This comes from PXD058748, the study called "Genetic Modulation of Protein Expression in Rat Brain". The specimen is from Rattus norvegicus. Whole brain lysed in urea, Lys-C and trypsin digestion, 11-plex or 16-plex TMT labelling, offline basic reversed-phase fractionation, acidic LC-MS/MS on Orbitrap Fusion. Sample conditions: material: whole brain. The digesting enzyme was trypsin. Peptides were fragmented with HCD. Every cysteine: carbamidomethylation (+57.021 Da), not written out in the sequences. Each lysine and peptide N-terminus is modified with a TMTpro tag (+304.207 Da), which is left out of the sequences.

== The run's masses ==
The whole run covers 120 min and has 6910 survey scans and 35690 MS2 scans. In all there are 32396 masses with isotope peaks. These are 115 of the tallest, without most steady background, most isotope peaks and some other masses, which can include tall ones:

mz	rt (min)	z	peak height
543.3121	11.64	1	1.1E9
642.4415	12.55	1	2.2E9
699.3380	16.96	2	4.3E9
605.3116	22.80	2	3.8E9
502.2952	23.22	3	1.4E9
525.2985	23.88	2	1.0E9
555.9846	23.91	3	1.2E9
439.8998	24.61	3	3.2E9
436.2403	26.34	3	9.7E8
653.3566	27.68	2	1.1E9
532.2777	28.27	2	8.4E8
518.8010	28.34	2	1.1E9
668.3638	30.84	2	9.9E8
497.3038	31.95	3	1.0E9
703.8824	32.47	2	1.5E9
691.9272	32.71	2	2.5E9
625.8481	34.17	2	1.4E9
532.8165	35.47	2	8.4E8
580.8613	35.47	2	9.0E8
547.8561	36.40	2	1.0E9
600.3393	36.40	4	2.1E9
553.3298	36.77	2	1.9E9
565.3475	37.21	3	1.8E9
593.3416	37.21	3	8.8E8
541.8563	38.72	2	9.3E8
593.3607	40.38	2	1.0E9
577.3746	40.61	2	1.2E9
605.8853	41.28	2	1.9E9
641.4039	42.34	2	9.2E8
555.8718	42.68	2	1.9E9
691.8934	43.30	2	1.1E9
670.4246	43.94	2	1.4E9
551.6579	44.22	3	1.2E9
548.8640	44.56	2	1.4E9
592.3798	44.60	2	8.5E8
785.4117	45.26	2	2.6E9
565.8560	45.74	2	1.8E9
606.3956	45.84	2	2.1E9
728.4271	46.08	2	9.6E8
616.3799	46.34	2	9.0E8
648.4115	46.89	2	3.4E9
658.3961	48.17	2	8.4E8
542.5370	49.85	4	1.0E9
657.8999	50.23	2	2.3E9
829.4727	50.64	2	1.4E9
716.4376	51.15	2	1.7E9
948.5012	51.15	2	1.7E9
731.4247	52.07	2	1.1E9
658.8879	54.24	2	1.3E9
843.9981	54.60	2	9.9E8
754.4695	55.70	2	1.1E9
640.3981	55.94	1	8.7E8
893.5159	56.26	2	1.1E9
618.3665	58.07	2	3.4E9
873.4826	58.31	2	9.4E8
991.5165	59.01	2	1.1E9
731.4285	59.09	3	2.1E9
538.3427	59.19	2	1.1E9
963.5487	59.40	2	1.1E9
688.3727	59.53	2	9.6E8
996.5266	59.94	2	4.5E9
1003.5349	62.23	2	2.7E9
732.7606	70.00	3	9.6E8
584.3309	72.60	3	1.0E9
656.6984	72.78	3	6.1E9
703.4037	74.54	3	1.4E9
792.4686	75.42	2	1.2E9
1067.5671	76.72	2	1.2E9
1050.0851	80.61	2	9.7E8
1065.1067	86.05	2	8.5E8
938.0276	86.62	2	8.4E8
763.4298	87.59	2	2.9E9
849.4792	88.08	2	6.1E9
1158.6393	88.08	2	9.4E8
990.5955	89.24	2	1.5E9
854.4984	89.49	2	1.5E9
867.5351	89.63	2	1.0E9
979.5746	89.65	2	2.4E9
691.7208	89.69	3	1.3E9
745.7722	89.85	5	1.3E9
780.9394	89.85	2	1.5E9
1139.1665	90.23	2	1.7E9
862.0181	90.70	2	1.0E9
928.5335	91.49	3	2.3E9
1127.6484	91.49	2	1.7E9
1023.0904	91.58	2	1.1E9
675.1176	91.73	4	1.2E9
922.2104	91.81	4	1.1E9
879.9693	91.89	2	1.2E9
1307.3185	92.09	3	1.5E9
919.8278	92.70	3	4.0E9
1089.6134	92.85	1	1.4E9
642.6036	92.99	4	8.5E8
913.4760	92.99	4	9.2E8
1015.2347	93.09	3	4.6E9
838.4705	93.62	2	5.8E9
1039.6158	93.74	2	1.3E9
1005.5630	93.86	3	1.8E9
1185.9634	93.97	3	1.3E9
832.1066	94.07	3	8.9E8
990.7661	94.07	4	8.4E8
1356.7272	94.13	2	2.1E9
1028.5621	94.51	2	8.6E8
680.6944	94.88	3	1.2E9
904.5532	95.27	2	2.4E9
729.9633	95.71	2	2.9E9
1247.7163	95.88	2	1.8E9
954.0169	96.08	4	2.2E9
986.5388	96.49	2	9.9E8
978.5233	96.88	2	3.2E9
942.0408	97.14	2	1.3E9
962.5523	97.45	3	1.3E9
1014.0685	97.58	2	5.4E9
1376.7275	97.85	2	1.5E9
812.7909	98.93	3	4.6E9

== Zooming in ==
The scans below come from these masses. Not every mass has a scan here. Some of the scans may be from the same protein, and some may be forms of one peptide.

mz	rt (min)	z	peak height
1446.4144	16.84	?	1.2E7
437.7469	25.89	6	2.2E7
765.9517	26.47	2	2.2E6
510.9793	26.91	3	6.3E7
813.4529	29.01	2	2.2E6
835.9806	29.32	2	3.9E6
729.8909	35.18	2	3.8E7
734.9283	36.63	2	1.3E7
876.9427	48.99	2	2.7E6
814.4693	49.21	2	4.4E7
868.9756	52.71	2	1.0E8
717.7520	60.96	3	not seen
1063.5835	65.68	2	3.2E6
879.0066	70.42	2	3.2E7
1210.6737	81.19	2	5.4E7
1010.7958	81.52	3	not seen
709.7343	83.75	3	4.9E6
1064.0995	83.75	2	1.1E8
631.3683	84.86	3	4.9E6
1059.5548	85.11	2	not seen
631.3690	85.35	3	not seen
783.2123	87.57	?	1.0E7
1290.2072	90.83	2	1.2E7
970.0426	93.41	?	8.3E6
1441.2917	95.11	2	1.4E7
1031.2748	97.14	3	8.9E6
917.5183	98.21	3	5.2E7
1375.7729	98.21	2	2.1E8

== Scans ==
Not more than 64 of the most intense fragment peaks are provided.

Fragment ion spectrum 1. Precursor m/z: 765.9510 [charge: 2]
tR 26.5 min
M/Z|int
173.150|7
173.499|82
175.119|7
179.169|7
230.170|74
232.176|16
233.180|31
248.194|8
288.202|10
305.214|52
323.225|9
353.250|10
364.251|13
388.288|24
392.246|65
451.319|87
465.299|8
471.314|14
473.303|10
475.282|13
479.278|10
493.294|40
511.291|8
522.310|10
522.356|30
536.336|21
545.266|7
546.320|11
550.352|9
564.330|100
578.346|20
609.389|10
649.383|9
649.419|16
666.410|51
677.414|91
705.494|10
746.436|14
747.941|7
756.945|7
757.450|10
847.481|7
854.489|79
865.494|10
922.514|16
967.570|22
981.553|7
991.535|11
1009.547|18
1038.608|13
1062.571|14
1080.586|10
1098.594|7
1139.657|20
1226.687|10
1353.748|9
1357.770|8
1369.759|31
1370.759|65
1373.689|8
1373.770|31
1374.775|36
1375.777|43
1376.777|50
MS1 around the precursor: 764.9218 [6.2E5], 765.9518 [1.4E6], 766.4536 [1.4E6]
Putative peptide: STAISTGSAK
Estimated confidence: 99%
Next best: none
Fragment assignments: 305.214 -> whole tag | 364.251 -> a1 | 392.246 -> b1 | 451.319 -> y1 | 465.299 -> a2 | 475.282 -> b2-H2O | 493.294 -> b2 | 511.291 -> y8-NH3^2 | 522.356 -> y2 | 536.336 -> a3 | 546.320 -> b3-H2O | 564.330 -> b3 | 609.389 -> y3 | 649.383 -> y4-NH3 | 649.419 -> a4 | 666.410 -> y4 | 677.414 -> b4 | 746.436 -> b5-H2O | 756.945 -> parent-H2O^2 | 757.450 -> parent-H2O^2 iso1 | 847.481 -> b6-H2O | 854.489 -> y6 | 865.494 -> b6 | 922.514 -> b7 | 967.570 -> y7 | 981.553 -> a8 | 991.535 -> b8-H2O | 1009.547 -> b8 | 1038.608 -> y8 | 1062.571 -> b9-H2O | 1080.586 -> b9 | 1139.657 -> y9

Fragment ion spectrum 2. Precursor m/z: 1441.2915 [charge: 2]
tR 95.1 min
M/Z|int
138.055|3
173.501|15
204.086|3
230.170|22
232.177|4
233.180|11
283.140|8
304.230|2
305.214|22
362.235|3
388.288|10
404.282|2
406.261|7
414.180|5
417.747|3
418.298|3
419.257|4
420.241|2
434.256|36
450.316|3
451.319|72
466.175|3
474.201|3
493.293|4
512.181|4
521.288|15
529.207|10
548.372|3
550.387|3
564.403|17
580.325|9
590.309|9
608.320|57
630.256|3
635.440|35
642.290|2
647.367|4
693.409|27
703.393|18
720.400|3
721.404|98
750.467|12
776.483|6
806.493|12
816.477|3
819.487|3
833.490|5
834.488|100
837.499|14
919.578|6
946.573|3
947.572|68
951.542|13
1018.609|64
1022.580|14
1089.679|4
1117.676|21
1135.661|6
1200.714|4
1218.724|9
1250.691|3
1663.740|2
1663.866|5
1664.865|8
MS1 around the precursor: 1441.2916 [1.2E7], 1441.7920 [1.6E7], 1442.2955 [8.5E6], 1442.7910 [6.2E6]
Putative peptide: ESSLILAVTPANMDLANSDALK
Estimated confidence: 99%
Next best: none
Fragment assignments: 283.140 -> int PAN | 305.214 -> whole tag | 406.261 -> a1 | 414.180 -> int PANM | 434.256 -> b1 | 451.319 -> y1 | 474.201 -> int NMDL | 493.293 -> a2 | 521.288 -> b2 | 529.207 -> int PANMD | 564.403 -> y2 | 580.325 -> a3 | 590.309 -> b3-H2O | 608.320 -> b3 | 635.440 -> y3 | 642.290 -> int PANMDL | 693.409 -> a4 | 703.393 -> b4-H2O | 721.404 -> b4 | 750.467 -> y4 | 806.493 -> a5 | 816.477 -> b5-H2O | 819.487 -> y5-H2O | 834.488 -> b5 | 837.499 -> y5 | 919.578 -> a6 | 947.572 -> b6 | 951.542 -> y6 | 1018.609 -> b7 | 1022.580 -> y7 | 1089.679 -> a8 | 1117.676 -> b8 | 1135.661 -> y8 | 1200.714 -> b9-H2O | 1218.724 -> b9 | 1250.691 -> y9 | 1663.866 -> y13 | 1664.865 -> y13 iso1

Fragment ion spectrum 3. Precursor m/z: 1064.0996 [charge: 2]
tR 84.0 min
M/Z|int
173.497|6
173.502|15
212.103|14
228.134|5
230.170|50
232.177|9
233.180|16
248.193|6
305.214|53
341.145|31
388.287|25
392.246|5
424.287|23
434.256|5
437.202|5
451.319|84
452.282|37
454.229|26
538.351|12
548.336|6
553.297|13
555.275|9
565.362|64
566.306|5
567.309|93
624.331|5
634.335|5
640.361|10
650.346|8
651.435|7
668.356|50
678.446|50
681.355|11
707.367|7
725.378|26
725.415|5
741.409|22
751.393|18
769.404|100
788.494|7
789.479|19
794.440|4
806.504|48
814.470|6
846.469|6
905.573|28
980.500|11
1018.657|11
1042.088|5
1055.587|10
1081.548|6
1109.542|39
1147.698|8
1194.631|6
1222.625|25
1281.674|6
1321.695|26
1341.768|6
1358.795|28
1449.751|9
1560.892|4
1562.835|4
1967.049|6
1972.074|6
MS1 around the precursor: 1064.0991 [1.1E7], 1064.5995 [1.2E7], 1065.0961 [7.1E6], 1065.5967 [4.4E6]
Putative peptide: FDTTPNELVQLNK
Estimated confidence: 99%
Next best: none
Fragment assignments: 212.103 -> int PN | 228.134 -> int VQ | 305.214 -> whole tag | 341.145 -> int PNE | 424.287 -> a1 | 451.319 -> y1 | 452.282 -> b1 | 454.229 -> int PNEL | 548.336 -> y2-NH3 | 553.297 -> int PNELV | 565.362 -> y2 | 567.309 -> b2 | 640.361 -> a3 | 650.346 -> b3-H2O | 668.356 -> b3 | 678.446 -> y3 | 681.355 -> int PNELVQ | 741.409 -> a4 | 751.393 -> b4-H2O | 769.404 -> b4 | 788.494 -> y4-H2O | 789.479 -> y4-NH3 | 806.504 -> y4 | 905.573 -> y5 | 980.500 -> b6 | 1018.657 -> y6 | 1055.587 -> parent-NH3^2 | 1081.548 -> a7 | 1109.542 -> b7 | 1147.698 -> y7 | 1194.631 -> a8 | 1222.625 -> b8 | 1321.695 -> b9 | 1341.768 -> y9-NH3 | 1358.795 -> y9 | 1449.751 -> b10 | 1560.892 -> y11 | 1562.835 -> b11

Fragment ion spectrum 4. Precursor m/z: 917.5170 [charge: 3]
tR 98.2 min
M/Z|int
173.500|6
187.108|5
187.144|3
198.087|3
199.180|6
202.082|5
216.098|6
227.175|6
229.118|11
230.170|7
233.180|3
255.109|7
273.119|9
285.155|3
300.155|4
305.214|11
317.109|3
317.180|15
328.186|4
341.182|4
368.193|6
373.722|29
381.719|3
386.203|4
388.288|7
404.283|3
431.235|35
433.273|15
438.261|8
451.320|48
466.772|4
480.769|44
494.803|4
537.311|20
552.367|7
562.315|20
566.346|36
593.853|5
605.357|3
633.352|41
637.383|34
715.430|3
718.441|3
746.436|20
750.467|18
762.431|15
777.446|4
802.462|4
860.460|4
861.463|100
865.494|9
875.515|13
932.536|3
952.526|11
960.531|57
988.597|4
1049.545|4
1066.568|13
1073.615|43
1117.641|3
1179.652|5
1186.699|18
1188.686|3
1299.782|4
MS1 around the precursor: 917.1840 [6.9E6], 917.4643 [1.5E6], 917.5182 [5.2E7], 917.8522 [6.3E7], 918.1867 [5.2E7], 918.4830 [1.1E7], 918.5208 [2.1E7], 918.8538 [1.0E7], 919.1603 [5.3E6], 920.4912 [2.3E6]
Putative peptide: QEAIDVLLLGNTLNSDLADK
Estimated confidence: 99%
Next best: none
Fragment assignments: 198.087 -> int NT-H2O | 199.180 -> int LL-CO | 202.082 -> int NS | 216.098 -> int NT | 227.175 -> int LL | 229.118 -> int ID | 255.109 -> int GNT-H2O | 273.119 -> int GNT | 285.155 -> int LGN | 300.155 -> int AID | 305.214 -> whole tag | 317.109 -> int NSD | 328.186 -> int IDV | 386.203 -> int LGNT | 433.273 -> b1 | 451.320 -> y1 | 562.315 -> b2 | 566.346 -> y2 | 605.357 -> a3 | 633.352 -> b3 | 637.383 -> y3 | 718.441 -> a4 | 746.436 -> b4 | 750.467 -> y4 | 861.463 -> b5 | 865.494 -> y5 | 932.536 -> a6 | 952.526 -> y6 | 960.531 -> b6 | 1049.545 -> y7-NH3 | 1066.568 -> y7 | 1073.615 -> b7 | 1179.652 -> y8 | 1186.699 -> b8 | 1299.782 -> b9
Probable second peptide in the scan: VTEQLIEAISNGDFESYTK, charge 3, m/z 918.15; its peaks: 552.367 -> y2 | 715.430 -> y3 | 762.431 -> b4 | 802.462 -> y4 | 875.515 -> b5 | 988.597 -> b6 | 1117.641 -> b7

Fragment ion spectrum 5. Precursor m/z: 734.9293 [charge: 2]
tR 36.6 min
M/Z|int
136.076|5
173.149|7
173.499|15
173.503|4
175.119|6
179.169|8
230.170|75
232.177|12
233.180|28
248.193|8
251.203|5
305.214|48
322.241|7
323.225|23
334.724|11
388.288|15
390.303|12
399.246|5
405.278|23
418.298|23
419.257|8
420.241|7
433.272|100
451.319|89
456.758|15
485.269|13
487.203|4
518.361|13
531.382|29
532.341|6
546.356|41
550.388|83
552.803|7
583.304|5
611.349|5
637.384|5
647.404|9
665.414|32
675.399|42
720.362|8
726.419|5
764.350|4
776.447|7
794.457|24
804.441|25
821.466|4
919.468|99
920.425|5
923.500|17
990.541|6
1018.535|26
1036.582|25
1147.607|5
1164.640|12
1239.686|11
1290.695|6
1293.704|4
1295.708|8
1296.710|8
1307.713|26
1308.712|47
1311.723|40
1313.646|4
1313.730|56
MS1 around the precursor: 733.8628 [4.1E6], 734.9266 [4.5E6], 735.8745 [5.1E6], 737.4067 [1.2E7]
Putative peptide: QLEEDVK
Estimated confidence: 99%
Next best: none
Fragment assignments: 305.214 -> whole tag | 405.278 -> a1 | 433.272 -> b1 | 451.319 -> y1 | 487.203 -> int LEED | 518.361 -> a2 | 546.356 -> b2 | 550.388 -> y2 | 647.404 -> a3 | 665.414 -> y3 | 675.399 -> b3 | 726.419 -> parent-NH3^2 | 776.447 -> y4-H2O | 794.457 -> y4 | 804.441 -> b4 | 919.468 -> b5 | 923.500 -> y5 | 990.541 -> a6 | 1018.535 -> b6 | 1036.582 -> y6

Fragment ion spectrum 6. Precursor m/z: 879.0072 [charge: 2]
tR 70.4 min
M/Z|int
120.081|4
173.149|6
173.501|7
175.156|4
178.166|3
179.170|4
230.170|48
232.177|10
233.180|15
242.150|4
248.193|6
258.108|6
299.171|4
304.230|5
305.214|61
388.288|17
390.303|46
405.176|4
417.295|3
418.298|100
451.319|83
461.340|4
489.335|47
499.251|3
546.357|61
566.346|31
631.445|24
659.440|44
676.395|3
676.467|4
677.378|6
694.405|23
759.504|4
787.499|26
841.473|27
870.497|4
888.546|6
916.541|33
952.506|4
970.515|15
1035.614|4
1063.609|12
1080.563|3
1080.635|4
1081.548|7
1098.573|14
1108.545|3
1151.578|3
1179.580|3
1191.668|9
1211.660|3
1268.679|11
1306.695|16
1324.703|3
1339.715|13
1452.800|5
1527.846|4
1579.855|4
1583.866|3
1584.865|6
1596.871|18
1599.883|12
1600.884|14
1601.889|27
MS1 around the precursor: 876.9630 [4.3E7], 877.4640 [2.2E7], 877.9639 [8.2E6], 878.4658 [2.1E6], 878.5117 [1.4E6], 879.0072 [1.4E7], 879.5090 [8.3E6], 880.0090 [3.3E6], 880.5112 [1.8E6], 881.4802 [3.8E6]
Putative peptide: LAGIQEFQDK
Estimated confidence: 99%
Next best: none
Fragment assignments: 120.081 -> Imm-F | 242.150 -> int IQ | 258.108 -> int QE | 299.171 -> int GIQ | 305.214 -> whole tag | 390.303 -> a1 | 405.176 -> int QEF | 418.298 -> b1 | 451.319 -> y1 | 461.340 -> a2 | 489.335 -> b2 | 546.357 -> b3 | 566.346 -> y2 | 631.445 -> a4 | 659.440 -> b4 | 676.395 -> y3-H2O | 677.378 -> y3-NH3 | 694.405 -> y3 | 759.504 -> a5 | 787.499 -> b5 | 841.473 -> y4 | 870.497 -> parent-NH3^2 | 888.546 -> a6 | 916.541 -> b6 | 952.506 -> y5-H2O | 970.515 -> y5 | 1035.614 -> a7 | 1063.609 -> b7 | 1080.563 -> y6-H2O | 1081.548 -> y6-NH3 | 1098.573 -> y6 | 1191.668 -> b8 | 1211.660 -> y7 | 1268.679 -> y8 | 1306.695 -> b9 | 1339.715 -> y9

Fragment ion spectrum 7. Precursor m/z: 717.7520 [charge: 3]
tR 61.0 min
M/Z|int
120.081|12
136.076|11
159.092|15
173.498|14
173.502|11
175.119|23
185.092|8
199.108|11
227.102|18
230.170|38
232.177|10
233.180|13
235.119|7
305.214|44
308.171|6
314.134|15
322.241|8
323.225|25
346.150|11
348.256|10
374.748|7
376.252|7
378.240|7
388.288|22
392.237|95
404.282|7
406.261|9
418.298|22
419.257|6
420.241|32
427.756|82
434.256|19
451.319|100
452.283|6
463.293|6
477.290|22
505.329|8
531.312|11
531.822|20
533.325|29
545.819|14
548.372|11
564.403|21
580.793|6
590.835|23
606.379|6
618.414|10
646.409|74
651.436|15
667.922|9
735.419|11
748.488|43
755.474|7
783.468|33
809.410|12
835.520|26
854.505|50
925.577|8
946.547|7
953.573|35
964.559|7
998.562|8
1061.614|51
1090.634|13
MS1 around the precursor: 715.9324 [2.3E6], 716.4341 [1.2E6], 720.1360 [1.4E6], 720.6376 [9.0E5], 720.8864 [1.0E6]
Putative peptide: DLLHAVHPESPSLK
Estimated confidence: 99%
Next best: none
Fragment assignments: 185.092 -> int SP | 199.108 -> int PE-CO | 227.102 -> int PE | 235.119 -> int HP | 305.214 -> whole tag | 308.171 -> int HAV | 314.134 -> int PES | 374.748 -> y4^2 | 392.237 -> b4^2 | 420.241 -> b1 | 427.756 -> b5^2 | 451.319 -> y1 | 477.290 -> b6^2 | 505.329 -> a2 | 531.312 -> y7^2 | 533.325 -> b2 | 545.819 -> b7^2 | 564.403 -> y2 | 590.835 -> y8-H2O^2 | 618.414 -> a3 | 646.409 -> b3 | 651.436 -> y3 | 748.488 -> y4 | 755.474 -> a4 | 783.468 -> b4 | 835.520 -> y5 | 854.505 -> b5 | 925.577 -> a6 | 946.547 -> y6-H2O | 953.573 -> b6 | 964.559 -> y6 | 1061.614 -> y7 | 1090.634 -> b7

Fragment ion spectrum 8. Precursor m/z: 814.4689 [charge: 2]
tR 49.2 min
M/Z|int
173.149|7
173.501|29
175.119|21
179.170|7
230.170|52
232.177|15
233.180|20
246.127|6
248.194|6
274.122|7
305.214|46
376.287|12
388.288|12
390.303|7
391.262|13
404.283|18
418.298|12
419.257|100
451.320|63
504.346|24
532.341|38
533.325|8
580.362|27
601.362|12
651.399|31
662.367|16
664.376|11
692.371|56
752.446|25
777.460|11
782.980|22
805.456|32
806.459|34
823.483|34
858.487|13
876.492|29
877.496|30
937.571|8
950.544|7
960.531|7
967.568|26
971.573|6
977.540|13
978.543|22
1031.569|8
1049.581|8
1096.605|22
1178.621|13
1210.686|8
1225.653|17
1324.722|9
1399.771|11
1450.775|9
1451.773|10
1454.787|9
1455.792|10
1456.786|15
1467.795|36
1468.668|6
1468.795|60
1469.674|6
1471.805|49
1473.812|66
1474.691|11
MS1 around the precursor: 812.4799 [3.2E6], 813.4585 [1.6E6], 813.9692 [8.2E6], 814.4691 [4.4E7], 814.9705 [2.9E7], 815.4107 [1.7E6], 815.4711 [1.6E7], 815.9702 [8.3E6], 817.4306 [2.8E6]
Putative peptide: NICIATAEK
Estimated confidence: 99%
Next best: none
Fragment assignments: 246.127 -> int IC-CO | 274.122 -> int IC | 305.214 -> whole tag | 391.262 -> a1 | 419.257 -> b1 | 451.320 -> y1 | 504.346 -> a2 | 532.341 -> b2 | 580.362 -> y2 | 651.399 -> y3 | 664.376 -> a3 | 692.371 -> b3 | 752.446 -> y4 | 777.460 -> a4 | 805.456 -> b4 | 806.459 -> y5-NH3 | 823.483 -> y5 | 858.487 -> b5-H2O | 876.492 -> b5 | 877.496 -> b5 iso1 | 977.540 -> b6 | 1096.605 -> y7
Probable second peptide in the scan: VEEPVLQNQIR, charge 2, m/z 814.97; its peaks: 175.119 -> y1 | 533.325 -> b2 | 662.367 -> b3 | 967.568 -> y8 | 971.573 -> b6 | 1225.653 -> y10

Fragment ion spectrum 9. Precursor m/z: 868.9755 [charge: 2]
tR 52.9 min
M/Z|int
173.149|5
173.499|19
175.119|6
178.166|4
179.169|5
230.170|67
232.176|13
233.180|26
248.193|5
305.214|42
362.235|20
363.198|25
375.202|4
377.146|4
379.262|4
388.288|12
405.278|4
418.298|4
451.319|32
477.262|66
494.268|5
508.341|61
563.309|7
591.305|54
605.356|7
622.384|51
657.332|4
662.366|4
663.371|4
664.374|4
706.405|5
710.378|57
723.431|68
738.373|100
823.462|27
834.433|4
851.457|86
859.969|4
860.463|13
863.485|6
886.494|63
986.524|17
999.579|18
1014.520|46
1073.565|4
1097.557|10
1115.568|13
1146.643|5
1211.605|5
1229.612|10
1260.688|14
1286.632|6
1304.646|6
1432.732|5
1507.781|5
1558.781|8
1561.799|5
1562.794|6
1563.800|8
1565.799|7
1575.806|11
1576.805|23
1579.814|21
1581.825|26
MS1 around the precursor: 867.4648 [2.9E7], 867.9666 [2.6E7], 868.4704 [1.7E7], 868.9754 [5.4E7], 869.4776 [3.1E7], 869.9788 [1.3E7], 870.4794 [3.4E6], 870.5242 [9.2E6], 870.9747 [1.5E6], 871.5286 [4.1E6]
Putative peptide: GDNFLYTNGK
Estimated confidence: 99%
Next best: none
Fragment assignments: 305.214 -> whole tag | 362.235 -> b1 | 375.202 -> int NFL | 377.146 -> int DNF | 451.319 -> y1 | 477.262 -> b2 | 508.341 -> y2 | 563.309 -> a3 | 591.305 -> b3 | 605.356 -> y3-NH3 | 622.384 -> y3 | 706.405 -> y4-NH3 | 710.378 -> a4 | 723.431 -> y4 | 738.373 -> b4 | 823.462 -> a5 | 834.433 -> b5-NH3 | 851.457 -> b5 | 859.969 -> parent-H2O^2 | 860.463 -> parent-NH3^2 | 886.494 -> y5 | 986.524 -> a6 | 999.579 -> y6 | 1014.520 -> b6 | 1097.557 -> b7-H2O | 1115.568 -> b7 | 1146.643 -> y7 | 1211.605 -> b8-H2O | 1229.612 -> b8 | 1260.688 -> y8 | 1286.632 -> b9

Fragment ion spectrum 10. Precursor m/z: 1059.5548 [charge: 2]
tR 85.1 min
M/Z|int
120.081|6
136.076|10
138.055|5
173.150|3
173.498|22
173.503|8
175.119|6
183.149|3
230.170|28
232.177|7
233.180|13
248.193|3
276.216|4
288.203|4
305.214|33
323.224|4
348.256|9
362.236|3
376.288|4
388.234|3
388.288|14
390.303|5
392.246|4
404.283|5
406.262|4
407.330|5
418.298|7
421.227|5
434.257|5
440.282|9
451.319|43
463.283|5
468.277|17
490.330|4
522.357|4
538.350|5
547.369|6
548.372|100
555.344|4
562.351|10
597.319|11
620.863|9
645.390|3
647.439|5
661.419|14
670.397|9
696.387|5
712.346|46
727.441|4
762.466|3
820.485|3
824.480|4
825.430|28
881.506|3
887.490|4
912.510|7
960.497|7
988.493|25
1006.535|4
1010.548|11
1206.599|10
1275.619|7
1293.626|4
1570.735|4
Putative peptide: YEDLYAFSYNPK
Estimated confidence: 99%
Next best: none
Fragment assignments: 120.081 -> Imm-F | 136.076 -> Imm-Y | 305.214 -> whole tag | 440.282 -> a1 | 451.319 -> y1 | 468.277 -> b1 | 548.372 -> y2 | 597.319 -> b2 | 645.390 -> y3-NH3 | 712.346 -> b3 | 825.430 -> b4 | 912.510 -> y5 | 960.497 -> a5 | 988.493 -> b5 | 1206.599 -> b7 | 1275.619 -> b8-H2O | 1293.626 -> b8 | 1570.735 -> b10

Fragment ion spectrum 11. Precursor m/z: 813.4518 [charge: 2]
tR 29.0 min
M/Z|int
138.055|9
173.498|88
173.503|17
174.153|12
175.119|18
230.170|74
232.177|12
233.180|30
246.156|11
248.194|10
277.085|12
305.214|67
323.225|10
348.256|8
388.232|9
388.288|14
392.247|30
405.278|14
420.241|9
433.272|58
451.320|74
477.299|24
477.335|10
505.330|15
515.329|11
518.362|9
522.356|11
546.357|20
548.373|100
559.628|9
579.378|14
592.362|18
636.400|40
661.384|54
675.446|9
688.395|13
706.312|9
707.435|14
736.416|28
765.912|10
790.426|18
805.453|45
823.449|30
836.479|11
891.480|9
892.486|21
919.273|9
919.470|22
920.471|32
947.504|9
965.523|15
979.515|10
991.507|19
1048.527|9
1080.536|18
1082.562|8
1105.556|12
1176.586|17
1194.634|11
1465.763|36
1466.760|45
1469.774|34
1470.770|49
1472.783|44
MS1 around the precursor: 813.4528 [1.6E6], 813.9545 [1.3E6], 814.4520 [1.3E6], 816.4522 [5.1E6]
Putative peptide: QLDEEAGGAK
Estimated confidence: 99%
Next best: none
Fragment assignments: 305.214 -> whole tag | 405.278 -> a1 | 433.272 -> b1 | 451.320 -> y1 | 505.330 -> y2-NH3 | 518.362 -> a2 | 522.356 -> y2 | 546.357 -> b2 | 579.378 -> y3 | 636.400 -> y4 | 661.384 -> b3 | 707.435 -> y5 | 790.426 -> b4 | 836.479 -> y6 | 891.480 -> a5 | 919.470 -> b5 | 947.504 -> y7-H2O | 965.523 -> y7

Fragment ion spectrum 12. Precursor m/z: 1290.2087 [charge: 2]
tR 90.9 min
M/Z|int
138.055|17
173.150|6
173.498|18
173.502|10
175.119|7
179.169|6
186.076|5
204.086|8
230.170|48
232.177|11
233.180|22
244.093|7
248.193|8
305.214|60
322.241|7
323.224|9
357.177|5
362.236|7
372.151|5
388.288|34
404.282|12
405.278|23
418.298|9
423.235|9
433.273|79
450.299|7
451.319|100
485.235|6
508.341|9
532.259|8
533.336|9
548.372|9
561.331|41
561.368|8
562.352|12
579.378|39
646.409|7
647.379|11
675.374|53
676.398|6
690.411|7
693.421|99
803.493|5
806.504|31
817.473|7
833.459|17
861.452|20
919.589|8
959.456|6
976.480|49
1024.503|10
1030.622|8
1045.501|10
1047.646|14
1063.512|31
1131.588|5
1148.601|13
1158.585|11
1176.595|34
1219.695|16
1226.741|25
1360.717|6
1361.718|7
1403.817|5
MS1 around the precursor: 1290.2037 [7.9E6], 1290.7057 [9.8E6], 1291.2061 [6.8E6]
Putative peptide: QQNWDSLIAGDQLINQK
Estimated confidence: 99%
Next best: none
Fragment assignments: 244.093 -> int DQ | 305.214 -> whole tag | 357.177 -> int DQL | 372.151 -> int AGDQ | 405.278 -> a1 | 433.273 -> b1 | 451.319 -> y1 | 533.336 -> a2 | 561.331 -> b2 | 561.368 -> y2-H2O | 562.352 -> y2-NH3 | 579.378 -> y2 | 647.379 -> a3 | 675.374 -> b3 | 676.398 -> y3-NH3 | 693.421 -> y3 | 806.504 -> y4 | 833.459 -> a4 | 861.452 -> b4 | 919.589 -> y5 | 959.456 -> b5-NH3 | 976.480 -> b5 | 1030.622 -> y6-NH3 | 1045.501 -> b6-H2O | 1047.646 -> y6 | 1063.512 -> b6 | 1148.601 -> a7 | 1158.585 -> b7-H2O | 1176.595 -> b7 | 1219.695 -> y8 | 1360.717 -> b9 | 1361.718 -> b9 iso1 | 1403.817 -> y10

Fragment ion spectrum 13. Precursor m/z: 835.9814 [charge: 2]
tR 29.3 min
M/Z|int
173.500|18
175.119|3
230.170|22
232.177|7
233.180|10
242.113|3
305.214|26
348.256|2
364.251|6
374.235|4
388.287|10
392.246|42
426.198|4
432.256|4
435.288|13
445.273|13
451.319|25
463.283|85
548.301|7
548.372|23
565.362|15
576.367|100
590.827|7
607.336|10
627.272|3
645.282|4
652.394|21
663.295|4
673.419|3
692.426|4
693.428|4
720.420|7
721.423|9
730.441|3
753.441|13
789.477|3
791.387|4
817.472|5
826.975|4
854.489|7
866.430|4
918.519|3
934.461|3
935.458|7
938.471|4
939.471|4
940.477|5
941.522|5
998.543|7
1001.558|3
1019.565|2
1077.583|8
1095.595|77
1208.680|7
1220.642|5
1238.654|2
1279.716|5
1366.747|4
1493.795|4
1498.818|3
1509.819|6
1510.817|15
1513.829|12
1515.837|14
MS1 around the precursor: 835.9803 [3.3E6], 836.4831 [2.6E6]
Putative peptide: SALPGSTTSNK
Estimated confidence: 99%
Next best: none
Fragment assignments: 242.113 -> int PGS | 305.214 -> whole tag | 364.251 -> a1 | 392.246 -> b1 | 435.288 -> a2 | 445.273 -> b2-H2O | 451.319 -> y1 | 463.283 -> b2 | 548.301 -> y8^2 | 548.372 -> a3 | 565.362 -> y2 | 576.367 -> b3 | 652.394 -> y3 | 673.419 -> b4 | 730.441 -> b5 | 753.441 -> y4 | 789.477 -> a6 | 817.472 -> b6 | 826.975 -> parent-H2O^2 | 854.489 -> y5 | 918.519 -> b7 | 941.522 -> y6 | 998.543 -> y7 | 1001.558 -> b8-H2O | 1019.565 -> b8 | 1077.583 -> y8-H2O | 1095.595 -> y8 | 1208.680 -> y9 | 1220.642 -> b10 | 1279.716 -> y10

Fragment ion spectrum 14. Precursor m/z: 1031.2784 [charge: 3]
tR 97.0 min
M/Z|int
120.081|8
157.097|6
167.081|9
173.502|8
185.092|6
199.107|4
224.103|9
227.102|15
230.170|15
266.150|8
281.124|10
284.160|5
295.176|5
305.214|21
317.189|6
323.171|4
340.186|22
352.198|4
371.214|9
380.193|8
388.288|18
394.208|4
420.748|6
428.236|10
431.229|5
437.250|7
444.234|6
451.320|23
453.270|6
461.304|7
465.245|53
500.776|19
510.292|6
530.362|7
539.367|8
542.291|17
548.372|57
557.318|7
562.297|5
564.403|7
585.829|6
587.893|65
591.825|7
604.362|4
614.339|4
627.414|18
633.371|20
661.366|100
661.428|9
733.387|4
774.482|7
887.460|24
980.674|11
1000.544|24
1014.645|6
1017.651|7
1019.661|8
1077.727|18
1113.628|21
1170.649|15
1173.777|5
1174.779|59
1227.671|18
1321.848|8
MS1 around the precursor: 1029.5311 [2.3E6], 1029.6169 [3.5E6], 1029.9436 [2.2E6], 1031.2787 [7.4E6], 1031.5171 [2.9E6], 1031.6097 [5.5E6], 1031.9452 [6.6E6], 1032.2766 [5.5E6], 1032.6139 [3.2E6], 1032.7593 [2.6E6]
Putative peptide: CPVPELLGGPSVFIFPPKPK
Estimated confidence: 99%
Next best: none
Fragment assignments: 120.081 -> Imm-F | 157.097 -> int PS-CO | 167.081 -> int PS-H2O | 185.092 -> int PS | 199.107 -> int PE-CO | 227.102 -> int PE | 266.150 -> int PSV-H2O | 284.160 -> int PSV | 305.214 -> whole tag | 340.186 -> int PEL | 431.229 -> int PSVF | 437.250 -> a1 | 451.320 -> y1 | 453.270 -> int PELL | 465.245 -> b1 | 510.292 -> int PELLG | 530.362 -> y2-H2O | 539.367 -> y4^2 | 548.372 -> y2 | 562.297 -> b2 | 587.893 -> y5^2 | 627.414 -> int PPK | 633.371 -> a3 | 661.366 -> b3 | 661.428 -> y6^2 | 774.482 -> int FPPK | 887.460 -> b5 | 980.674 -> y3 | 1000.544 -> b6 | 1077.727 -> y4 | 1113.628 -> b7 | 1170.649 -> b8 | 1174.779 -> y5 | 1227.671 -> b9 | 1321.848 -> y6

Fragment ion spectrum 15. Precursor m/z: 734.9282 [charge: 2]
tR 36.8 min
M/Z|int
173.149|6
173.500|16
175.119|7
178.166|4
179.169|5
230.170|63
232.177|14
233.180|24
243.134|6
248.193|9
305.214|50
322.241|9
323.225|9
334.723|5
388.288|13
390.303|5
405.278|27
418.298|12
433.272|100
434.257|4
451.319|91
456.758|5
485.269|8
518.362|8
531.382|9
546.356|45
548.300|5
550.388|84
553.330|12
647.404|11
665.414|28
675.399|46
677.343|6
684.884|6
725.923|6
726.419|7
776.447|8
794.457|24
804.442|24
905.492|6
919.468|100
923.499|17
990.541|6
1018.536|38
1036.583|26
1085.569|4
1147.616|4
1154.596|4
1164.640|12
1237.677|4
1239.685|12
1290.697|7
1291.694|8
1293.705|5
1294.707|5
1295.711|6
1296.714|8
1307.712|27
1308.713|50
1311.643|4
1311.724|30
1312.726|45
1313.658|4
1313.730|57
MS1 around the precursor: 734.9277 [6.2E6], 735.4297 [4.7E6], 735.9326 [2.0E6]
Same precursor as scan 5 and at about the same time. The peaks in common include that scan's b5, b6, y1, y2, y3, y4, y5 and y6.
Putative peptide: QLEEDVK
Estimated confidence: 99%
Next best: none
Fragment assignments: 243.134 -> int LE | 305.214 -> whole tag | 405.278 -> a1 | 433.272 -> b1 | 451.319 -> y1 | 518.362 -> a2 | 546.356 -> b2 | 550.388 -> y2 | 647.404 -> a3 | 665.414 -> y3 | 675.399 -> b3 | 725.923 -> parent-H2O^2 | 726.419 -> parent-NH3^2 | 776.447 -> y4-H2O | 794.457 -> y4 | 804.442 -> b4 | 905.492 -> y5-H2O | 919.468 -> b5 | 923.499 -> y5 | 990.541 -> a6 | 1018.536 -> b6 | 1036.583 -> y6

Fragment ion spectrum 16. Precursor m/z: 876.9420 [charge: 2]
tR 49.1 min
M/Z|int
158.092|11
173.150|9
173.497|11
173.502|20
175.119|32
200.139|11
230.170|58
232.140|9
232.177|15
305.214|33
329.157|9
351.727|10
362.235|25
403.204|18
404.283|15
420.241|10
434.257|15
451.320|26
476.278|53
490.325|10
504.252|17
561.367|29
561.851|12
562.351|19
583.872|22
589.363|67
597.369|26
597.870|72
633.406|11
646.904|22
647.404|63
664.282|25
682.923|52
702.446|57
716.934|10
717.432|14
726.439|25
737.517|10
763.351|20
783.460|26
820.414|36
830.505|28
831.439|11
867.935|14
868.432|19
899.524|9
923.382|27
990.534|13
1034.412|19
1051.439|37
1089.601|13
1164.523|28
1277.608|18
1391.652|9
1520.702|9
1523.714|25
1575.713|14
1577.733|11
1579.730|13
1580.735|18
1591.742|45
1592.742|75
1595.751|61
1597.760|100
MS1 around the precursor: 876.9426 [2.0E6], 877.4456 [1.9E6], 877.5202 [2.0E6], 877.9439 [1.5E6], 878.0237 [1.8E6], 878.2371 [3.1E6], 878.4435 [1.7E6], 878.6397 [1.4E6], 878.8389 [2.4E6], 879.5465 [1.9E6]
Putative peptide: GNLLQCVCTGNGR
Estimated confidence: 99%
Next best: none
Fragment assignments: 158.092 -> y1-NH3 | 175.119 -> y1 | 232.140 -> y2 | 305.214 -> whole tag | 329.157 -> y3-NH3 | 362.235 -> b1 | 403.204 -> y4 | 476.278 -> b2 | 504.252 -> y5 | 561.367 -> a3 | 589.363 -> b3 | 664.282 -> y6 | 702.446 -> b4 | 763.351 -> y7 | 830.505 -> b5 | 867.935 -> parent-H2O^2 | 868.432 -> parent-NH3^2 | 923.382 -> y8 | 990.534 -> b6 | 1034.412 -> y9-NH3 | 1051.439 -> y9 | 1089.601 -> b7 | 1164.523 -> y10 | 1277.608 -> y11 | 1391.652 -> y12

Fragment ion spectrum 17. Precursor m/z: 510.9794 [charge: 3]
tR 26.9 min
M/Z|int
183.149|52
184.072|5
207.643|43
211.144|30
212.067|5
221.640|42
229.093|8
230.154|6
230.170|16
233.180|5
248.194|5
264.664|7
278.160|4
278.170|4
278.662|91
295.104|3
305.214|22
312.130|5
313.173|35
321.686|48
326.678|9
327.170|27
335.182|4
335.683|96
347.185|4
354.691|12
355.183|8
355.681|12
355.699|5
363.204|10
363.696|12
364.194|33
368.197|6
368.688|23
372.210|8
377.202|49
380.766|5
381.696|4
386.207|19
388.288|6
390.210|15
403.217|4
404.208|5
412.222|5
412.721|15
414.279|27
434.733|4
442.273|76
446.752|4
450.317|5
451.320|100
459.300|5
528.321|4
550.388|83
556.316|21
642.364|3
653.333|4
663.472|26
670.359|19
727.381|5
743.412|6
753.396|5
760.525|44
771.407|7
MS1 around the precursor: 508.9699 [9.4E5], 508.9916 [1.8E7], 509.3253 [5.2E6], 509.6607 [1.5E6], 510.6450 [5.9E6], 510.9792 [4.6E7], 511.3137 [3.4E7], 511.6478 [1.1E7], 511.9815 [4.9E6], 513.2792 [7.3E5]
Putative peptide: HNNTPLVK
Estimated confidence: 99%
Next best: none
Fragment assignments: 183.149 -> int PL-CO | 211.144 -> int PL | 221.640 -> b1^2 | 229.093 -> int NN | 278.662 -> b2^2 | 305.214 -> whole tag | 326.678 -> b3-H2O^2 | 327.170 -> b3-NH3^2 | 335.683 -> b3^2 | 377.202 -> b4-H2O^2 | 380.766 -> y4^2 | 386.207 -> b4^2 | 414.279 -> a1 | 434.733 -> b5^2 | 442.273 -> b1 | 451.320 -> y1 | 528.321 -> a2 | 550.388 -> y2 | 556.316 -> b2 | 642.364 -> a3 | 653.333 -> b3-NH3 | 663.472 -> y3 | 670.359 -> b3 | 743.412 -> a4 | 753.396 -> b4-H2O | 760.525 -> y4 | 771.407 -> b4

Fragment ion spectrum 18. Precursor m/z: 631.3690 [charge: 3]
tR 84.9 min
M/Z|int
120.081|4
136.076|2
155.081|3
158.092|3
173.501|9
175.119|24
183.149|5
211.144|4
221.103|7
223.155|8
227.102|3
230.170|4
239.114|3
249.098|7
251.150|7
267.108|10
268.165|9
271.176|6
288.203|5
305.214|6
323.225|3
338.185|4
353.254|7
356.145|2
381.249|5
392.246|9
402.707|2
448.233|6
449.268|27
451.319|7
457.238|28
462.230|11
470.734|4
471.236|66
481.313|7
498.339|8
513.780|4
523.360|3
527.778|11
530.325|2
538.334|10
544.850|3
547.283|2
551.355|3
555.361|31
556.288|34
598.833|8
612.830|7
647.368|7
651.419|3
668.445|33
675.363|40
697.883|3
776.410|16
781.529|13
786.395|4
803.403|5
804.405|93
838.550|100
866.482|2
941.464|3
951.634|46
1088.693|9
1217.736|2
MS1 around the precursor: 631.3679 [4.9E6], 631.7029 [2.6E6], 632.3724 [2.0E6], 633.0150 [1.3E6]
Putative peptide: SGPEEHLGILGPLIR
Estimated confidence: 99%
Next best: none
Fragment assignments: 155.081 -> int GP | 158.092 -> y1-NH3 | 175.119 -> y1 | 183.149 -> int PL-CO | 211.144 -> int PL | 223.155 -> int HL-CO | 227.102 -> int PE | 239.114 -> int EH-CO | 249.098 -> int EH-H2O | 251.150 -> int HL | 267.108 -> int EH | 268.165 -> int LGP | 271.176 -> y2-NH3 | 288.203 -> y2 | 305.214 -> whole tag | 356.145 -> int PEE | 381.249 -> int ILGP | 392.246 -> b1 | 449.268 -> b2 | 462.230 -> b6-H2O^2 | 471.236 -> b6^2 | 481.313 -> y4-NH3 | 498.339 -> y4 | 527.778 -> b7^2 | 538.334 -> y5-NH3 | 544.850 -> y10^2 | 547.283 -> b8-H2O^2 | 555.361 -> y5 | 556.288 -> b8^2 | 612.830 -> b9^2 | 647.368 -> a4 | 651.419 -> y6-NH3 | 668.445 -> y6 | 675.363 -> b4 | 697.883 -> b11^2 | 776.410 -> a5 | 781.529 -> y7 | 786.395 -> b5-H2O | 804.405 -> b5 | 838.550 -> y8 | 941.464 -> b6 | 951.634 -> y9 | 1088.693 -> y10 | 1217.736 -> y11

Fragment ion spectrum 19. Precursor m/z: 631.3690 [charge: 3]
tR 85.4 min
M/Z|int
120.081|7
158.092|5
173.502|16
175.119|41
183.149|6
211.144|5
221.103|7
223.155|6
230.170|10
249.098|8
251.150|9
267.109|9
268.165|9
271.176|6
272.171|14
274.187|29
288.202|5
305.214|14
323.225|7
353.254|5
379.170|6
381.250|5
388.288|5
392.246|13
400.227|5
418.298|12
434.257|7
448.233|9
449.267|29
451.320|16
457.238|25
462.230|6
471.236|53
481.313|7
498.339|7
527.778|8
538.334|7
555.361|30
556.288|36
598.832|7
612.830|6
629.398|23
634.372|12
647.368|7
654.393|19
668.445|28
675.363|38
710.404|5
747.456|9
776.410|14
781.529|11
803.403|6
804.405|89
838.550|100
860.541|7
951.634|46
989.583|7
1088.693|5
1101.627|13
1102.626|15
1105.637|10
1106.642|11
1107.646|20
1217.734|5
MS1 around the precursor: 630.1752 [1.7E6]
The same precursor as scan 18 and at about the same time. The peaks in common include that scan's y4, y5, y6, y7, y8, y9, y10 and y11.
Putative peptide: SGPEEHLGILGPLIR
Estimated confidence: 99%
Next best: none
Fragment assignments: 158.092 -> y1-NH3 | 175.119 -> y1 | 183.149 -> int PL-CO | 211.144 -> int PL | 223.155 -> int HL-CO | 249.098 -> int EH-H2O | 251.150 -> int HL | 267.109 -> int EH | 268.165 -> int LGP | 271.176 -> y2-NH3 | 288.202 -> y2 | 305.214 -> whole tag | 381.250 -> int ILGP | 392.246 -> b1 | 449.267 -> b2 | 462.230 -> b6-H2O^2 | 471.236 -> b6^2 | 481.313 -> y4-NH3 | 498.339 -> y4 | 527.778 -> b7^2 | 538.334 -> y5-NH3 | 555.361 -> y5 | 556.288 -> b8^2 | 612.830 -> b9^2 | 647.368 -> a4 | 668.445 -> y6 | 675.363 -> b4 | 776.410 -> a5 | 781.529 -> y7 | 804.405 -> b5 | 838.550 -> y8 | 951.634 -> y9 | 1088.693 -> y10 | 1217.734 -> y11

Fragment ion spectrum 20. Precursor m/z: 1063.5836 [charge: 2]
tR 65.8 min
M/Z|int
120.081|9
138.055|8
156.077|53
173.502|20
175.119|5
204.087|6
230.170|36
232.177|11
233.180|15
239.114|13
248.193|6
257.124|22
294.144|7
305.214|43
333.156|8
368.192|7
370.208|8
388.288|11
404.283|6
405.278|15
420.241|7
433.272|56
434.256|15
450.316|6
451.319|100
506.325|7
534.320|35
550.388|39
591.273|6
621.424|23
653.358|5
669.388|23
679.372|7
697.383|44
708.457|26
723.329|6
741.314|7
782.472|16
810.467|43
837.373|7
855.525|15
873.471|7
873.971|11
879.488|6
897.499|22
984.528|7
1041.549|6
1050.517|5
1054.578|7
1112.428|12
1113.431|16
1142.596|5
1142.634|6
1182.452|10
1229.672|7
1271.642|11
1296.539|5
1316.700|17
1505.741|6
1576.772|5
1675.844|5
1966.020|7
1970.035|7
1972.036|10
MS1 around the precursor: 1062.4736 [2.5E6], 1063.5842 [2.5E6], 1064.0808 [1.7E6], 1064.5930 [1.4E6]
Putative peptide: QTYLSSGTEFSAVK
Estimated confidence: 99%
Next best: none
Fragment assignments: 120.081 -> Imm-F | 305.214 -> whole tag | 405.278 -> a1 | 433.272 -> b1 | 451.319 -> y1 | 506.325 -> a2 | 534.320 -> b2 | 550.388 -> y2 | 621.424 -> y3 | 669.388 -> a3 | 679.372 -> b3-H2O | 697.383 -> b3 | 708.457 -> y4 | 782.472 -> a4 | 810.467 -> b4 | 855.525 -> y5 | 879.488 -> b5-H2O | 897.499 -> b5 | 984.528 -> b6 | 1041.549 -> b7 | 1054.578 -> parent-H2O^2 | 1142.596 -> b8 | 1142.634 -> y8 | 1229.672 -> y9 | 1271.642 -> b9 | 1316.700 -> y10 | 1505.741 -> b11 | 1576.772 -> b12 | 1675.844 -> b13

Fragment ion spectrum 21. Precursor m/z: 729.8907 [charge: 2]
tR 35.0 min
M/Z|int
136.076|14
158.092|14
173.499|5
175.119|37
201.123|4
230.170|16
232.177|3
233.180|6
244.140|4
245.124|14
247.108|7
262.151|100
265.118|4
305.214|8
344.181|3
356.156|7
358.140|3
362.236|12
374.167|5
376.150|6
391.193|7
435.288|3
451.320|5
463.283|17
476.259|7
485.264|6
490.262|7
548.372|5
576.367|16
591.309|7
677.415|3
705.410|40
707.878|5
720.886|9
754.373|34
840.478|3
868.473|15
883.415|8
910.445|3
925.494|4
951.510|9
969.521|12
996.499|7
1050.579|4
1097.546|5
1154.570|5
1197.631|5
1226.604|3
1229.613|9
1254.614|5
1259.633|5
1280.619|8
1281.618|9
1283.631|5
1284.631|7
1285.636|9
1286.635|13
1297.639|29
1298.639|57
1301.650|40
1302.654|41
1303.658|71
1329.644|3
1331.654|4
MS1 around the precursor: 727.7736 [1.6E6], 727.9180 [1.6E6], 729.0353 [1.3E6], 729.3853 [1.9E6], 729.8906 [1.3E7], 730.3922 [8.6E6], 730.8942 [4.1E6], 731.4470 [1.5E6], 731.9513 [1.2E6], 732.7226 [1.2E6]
Putative peptide: GTIEYTVESR
Estimated confidence: 99%
Next best: none
Fragment assignments: 136.076 -> Imm-Y | 158.092 -> y1-NH3 | 175.119 -> y1 | 201.123 -> int TV | 244.140 -> y2-H2O | 245.124 -> y2-NH3 | 247.108 -> int YT-H2O | 262.151 -> y2 | 265.118 -> int YT | 305.214 -> whole tag | 344.181 -> int TIE | 362.236 -> b1 | 374.167 -> y3-NH3 | 391.193 -> y3 | 435.288 -> a2 | 463.283 -> b2 | 490.262 -> y4 | 548.372 -> a3 | 576.367 -> b3 | 591.309 -> y5 | 677.415 -> a4 | 705.410 -> b4 | 720.886 -> parent-H2O^2 | 754.373 -> y6 | 840.478 -> a5 | 868.473 -> b5 | 883.415 -> y7 | 951.510 -> b6-H2O | 969.521 -> b6 | 996.499 -> y8 | 1050.579 -> b7-H2O | 1097.546 -> y9 | 1197.631 -> b8

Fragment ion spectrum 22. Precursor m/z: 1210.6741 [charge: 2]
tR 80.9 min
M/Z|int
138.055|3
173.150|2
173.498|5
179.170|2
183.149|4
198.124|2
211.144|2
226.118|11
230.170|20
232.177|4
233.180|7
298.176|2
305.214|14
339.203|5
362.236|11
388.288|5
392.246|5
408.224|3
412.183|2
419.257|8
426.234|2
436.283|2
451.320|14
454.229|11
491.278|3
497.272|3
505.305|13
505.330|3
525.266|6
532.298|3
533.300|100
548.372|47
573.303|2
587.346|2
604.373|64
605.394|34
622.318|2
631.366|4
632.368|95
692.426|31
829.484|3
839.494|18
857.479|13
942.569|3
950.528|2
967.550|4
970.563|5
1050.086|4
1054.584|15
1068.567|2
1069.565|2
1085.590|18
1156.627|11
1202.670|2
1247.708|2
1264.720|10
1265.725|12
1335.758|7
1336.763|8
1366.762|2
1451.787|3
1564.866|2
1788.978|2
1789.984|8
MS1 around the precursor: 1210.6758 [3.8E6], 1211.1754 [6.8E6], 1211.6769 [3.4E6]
Putative peptide: GGNVPQLDAPISQFSGPK
Estimated confidence: 99%
Next best: none
Fragment assignments: 183.149 -> int PI-CO | 198.124 -> int PQ-CO | 211.144 -> int PI | 226.118 -> int PQ | 298.176 -> int PIS | 305.214 -> whole tag | 339.203 -> int PQL | 362.236 -> b1 | 419.257 -> b2 | 426.234 -> int PISQ | 451.320 -> y1 | 454.229 -> int PQLD | 505.305 -> a3 | 525.266 -> int PQLDA | 533.300 -> b3 | 548.372 -> y2 | 573.303 -> int PISQF | 604.373 -> a4 | 605.394 -> y3 | 622.318 -> int PQLDAP | 632.368 -> b4 | 692.426 -> y4 | 829.484 -> a6 | 839.494 -> y5 | 857.479 -> b6 | 942.569 -> a7 | 950.528 -> y6-NH3 | 967.550 -> y6 | 970.563 -> b7 | 1054.584 -> y7 | 1068.567 -> b8-NH3 | 1069.565 -> b8-NH3 iso1 | 1085.590 -> b8 | 1156.627 -> b9 | 1264.720 -> y9 | 1265.725 -> y9 iso1 | 1335.758 -> y10 | 1336.763 -> y10 iso1 | 1366.762 -> b11 | 1788.978 -> y14

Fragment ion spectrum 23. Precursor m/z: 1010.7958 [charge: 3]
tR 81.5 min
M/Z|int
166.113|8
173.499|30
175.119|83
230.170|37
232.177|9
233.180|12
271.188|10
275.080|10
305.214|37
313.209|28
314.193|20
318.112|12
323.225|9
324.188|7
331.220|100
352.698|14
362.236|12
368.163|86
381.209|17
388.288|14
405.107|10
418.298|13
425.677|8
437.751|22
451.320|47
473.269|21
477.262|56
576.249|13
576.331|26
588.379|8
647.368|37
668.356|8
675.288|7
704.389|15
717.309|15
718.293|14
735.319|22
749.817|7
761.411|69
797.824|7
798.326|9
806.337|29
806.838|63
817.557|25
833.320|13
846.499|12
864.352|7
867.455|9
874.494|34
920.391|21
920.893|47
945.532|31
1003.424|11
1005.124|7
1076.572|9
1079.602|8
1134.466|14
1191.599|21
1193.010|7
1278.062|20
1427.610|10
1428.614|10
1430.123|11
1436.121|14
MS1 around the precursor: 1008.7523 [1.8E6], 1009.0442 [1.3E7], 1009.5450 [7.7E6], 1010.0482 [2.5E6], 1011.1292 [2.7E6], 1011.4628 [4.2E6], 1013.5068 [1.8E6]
Putative peptide: GDVAGGLAMDIDNCSVMAVDCEDRR
Estimated confidence: 99%
Next best: none
Fragment assignments: 166.113 -> y2^2 | 175.119 -> y1 | 275.080 -> int NC | 305.214 -> whole tag | 313.209 -> y2-H2O | 314.193 -> y2-NH3 | 318.112 -> int AMD | 331.220 -> y2 | 362.236 -> b1 | 368.163 -> y5^2 | 405.107 -> int DCE | 425.677 -> y6^2 | 477.262 -> b2 | 576.249 -> y9^2 | 576.331 -> b3 | 647.368 -> b4 | 704.389 -> b5 | 717.309 -> y5-H2O | 718.293 -> y5-NH3 | 735.319 -> y5 | 761.411 -> b6 | 797.824 -> y13-NH3^2 | 798.326 -> y13-NH3^2 iso1 | 806.337 -> y13^2 | 833.320 -> y6-NH3 | 846.499 -> a7 | 874.494 -> b7 | 920.391 -> y15^2 | 945.532 -> b8 | 1003.424 -> y8-NH3 | 1005.124 -> parent-NH3^3 | 1076.572 -> b9 | 1134.466 -> y9-NH3 | 1191.599 -> b10

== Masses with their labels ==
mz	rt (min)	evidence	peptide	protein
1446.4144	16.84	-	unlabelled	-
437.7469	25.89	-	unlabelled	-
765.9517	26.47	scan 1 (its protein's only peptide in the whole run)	STAISTGSAK	Raly (rests on one peptide)
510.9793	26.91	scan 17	HNNTPLVK	Grm3
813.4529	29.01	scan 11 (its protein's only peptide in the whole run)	QLDEEAGGAK	Dlg5 (rests on one peptide)
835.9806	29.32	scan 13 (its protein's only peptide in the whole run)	SALPGSTTSNK	Tnrc6b (rests on one peptide)
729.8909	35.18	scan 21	GTIEYTVESR	Oxr1
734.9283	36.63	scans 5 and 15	QLEEDVK	Mtmr6
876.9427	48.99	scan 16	GNLLQCVCTGNGR	Fn1
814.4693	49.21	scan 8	NICIATAEK	Grm3
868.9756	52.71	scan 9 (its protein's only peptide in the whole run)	GDNFLYTNGK	Wdr1 (rests on one peptide)
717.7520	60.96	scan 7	DLLHAVHPESPSLK	Mtmr6
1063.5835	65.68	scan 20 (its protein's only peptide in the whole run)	QTYLSSGTEFSAVK	Cntnap4 (rests on one peptide)
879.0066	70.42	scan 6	LAGIQEFQDK	Synj1
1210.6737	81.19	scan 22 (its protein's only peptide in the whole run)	GGNVPQLDAPISQFSGPK	Cadps (rests on one peptide)
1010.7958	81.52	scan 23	GDVAGGLAMDIDNCSVMAVDCEDRR	Appl1
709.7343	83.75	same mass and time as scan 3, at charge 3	FDTTPNELVQLNK	Oxr1
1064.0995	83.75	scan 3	FDTTPNELVQLNK	Oxr1
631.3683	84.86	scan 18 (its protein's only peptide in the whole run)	SGPEEHLGILGPLIR	Heph (rests on one peptide)
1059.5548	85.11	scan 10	YEDLYAFSYNPK	Mtmr6
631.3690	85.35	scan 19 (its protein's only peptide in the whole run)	SGPEEHLGILGPLIR	Heph (rests on one peptide)
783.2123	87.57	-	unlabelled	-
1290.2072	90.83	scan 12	QQNWDSLIAGDQLINQK	Synj1
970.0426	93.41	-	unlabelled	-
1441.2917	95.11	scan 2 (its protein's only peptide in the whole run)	ESSLILAVTPANMDLANSDALK	Dnm2 (rests on one peptide)
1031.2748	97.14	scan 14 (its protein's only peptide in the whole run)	CPVPELLGGPSVFIFPPKPK	Igh-1a (rests on one peptide)
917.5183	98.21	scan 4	QEAIDVLLLGNTLNSDLADK	Synj1
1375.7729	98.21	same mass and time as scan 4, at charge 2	QEAIDVLLLGNTLNSDLADK	Synj1

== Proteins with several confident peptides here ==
- Scans 3 and 21: 2 peptides of Oxidation resistance protein 1 (Oxr1, Q4V8B0). These scans cover residues 89-98 and 108-120 of its 839 residues.
- Scans 4, 6 and 12: 3 peptides of Synaptojanin-1 (Synj1, Q62910). These scans cover residues 473-492, 568-577 and 748-764 of its 1574 residues.
- Scans 5, 7, 10 and 15: 3 peptides of Phosphatidylinositol-3,5-bisphosphate 3-phosphatase MTMR6 (Mtmr6, A0A0G2JXT6). These scans cover residues 104-115, 563-569 and 586-599 of its 655 residues.
- Scans 8 and 17: 2 peptides of Metabotropic glutamate receptor 3 (Grm3, P31422). These scans cover residues 238-246 and 601-608 of its 879 residues.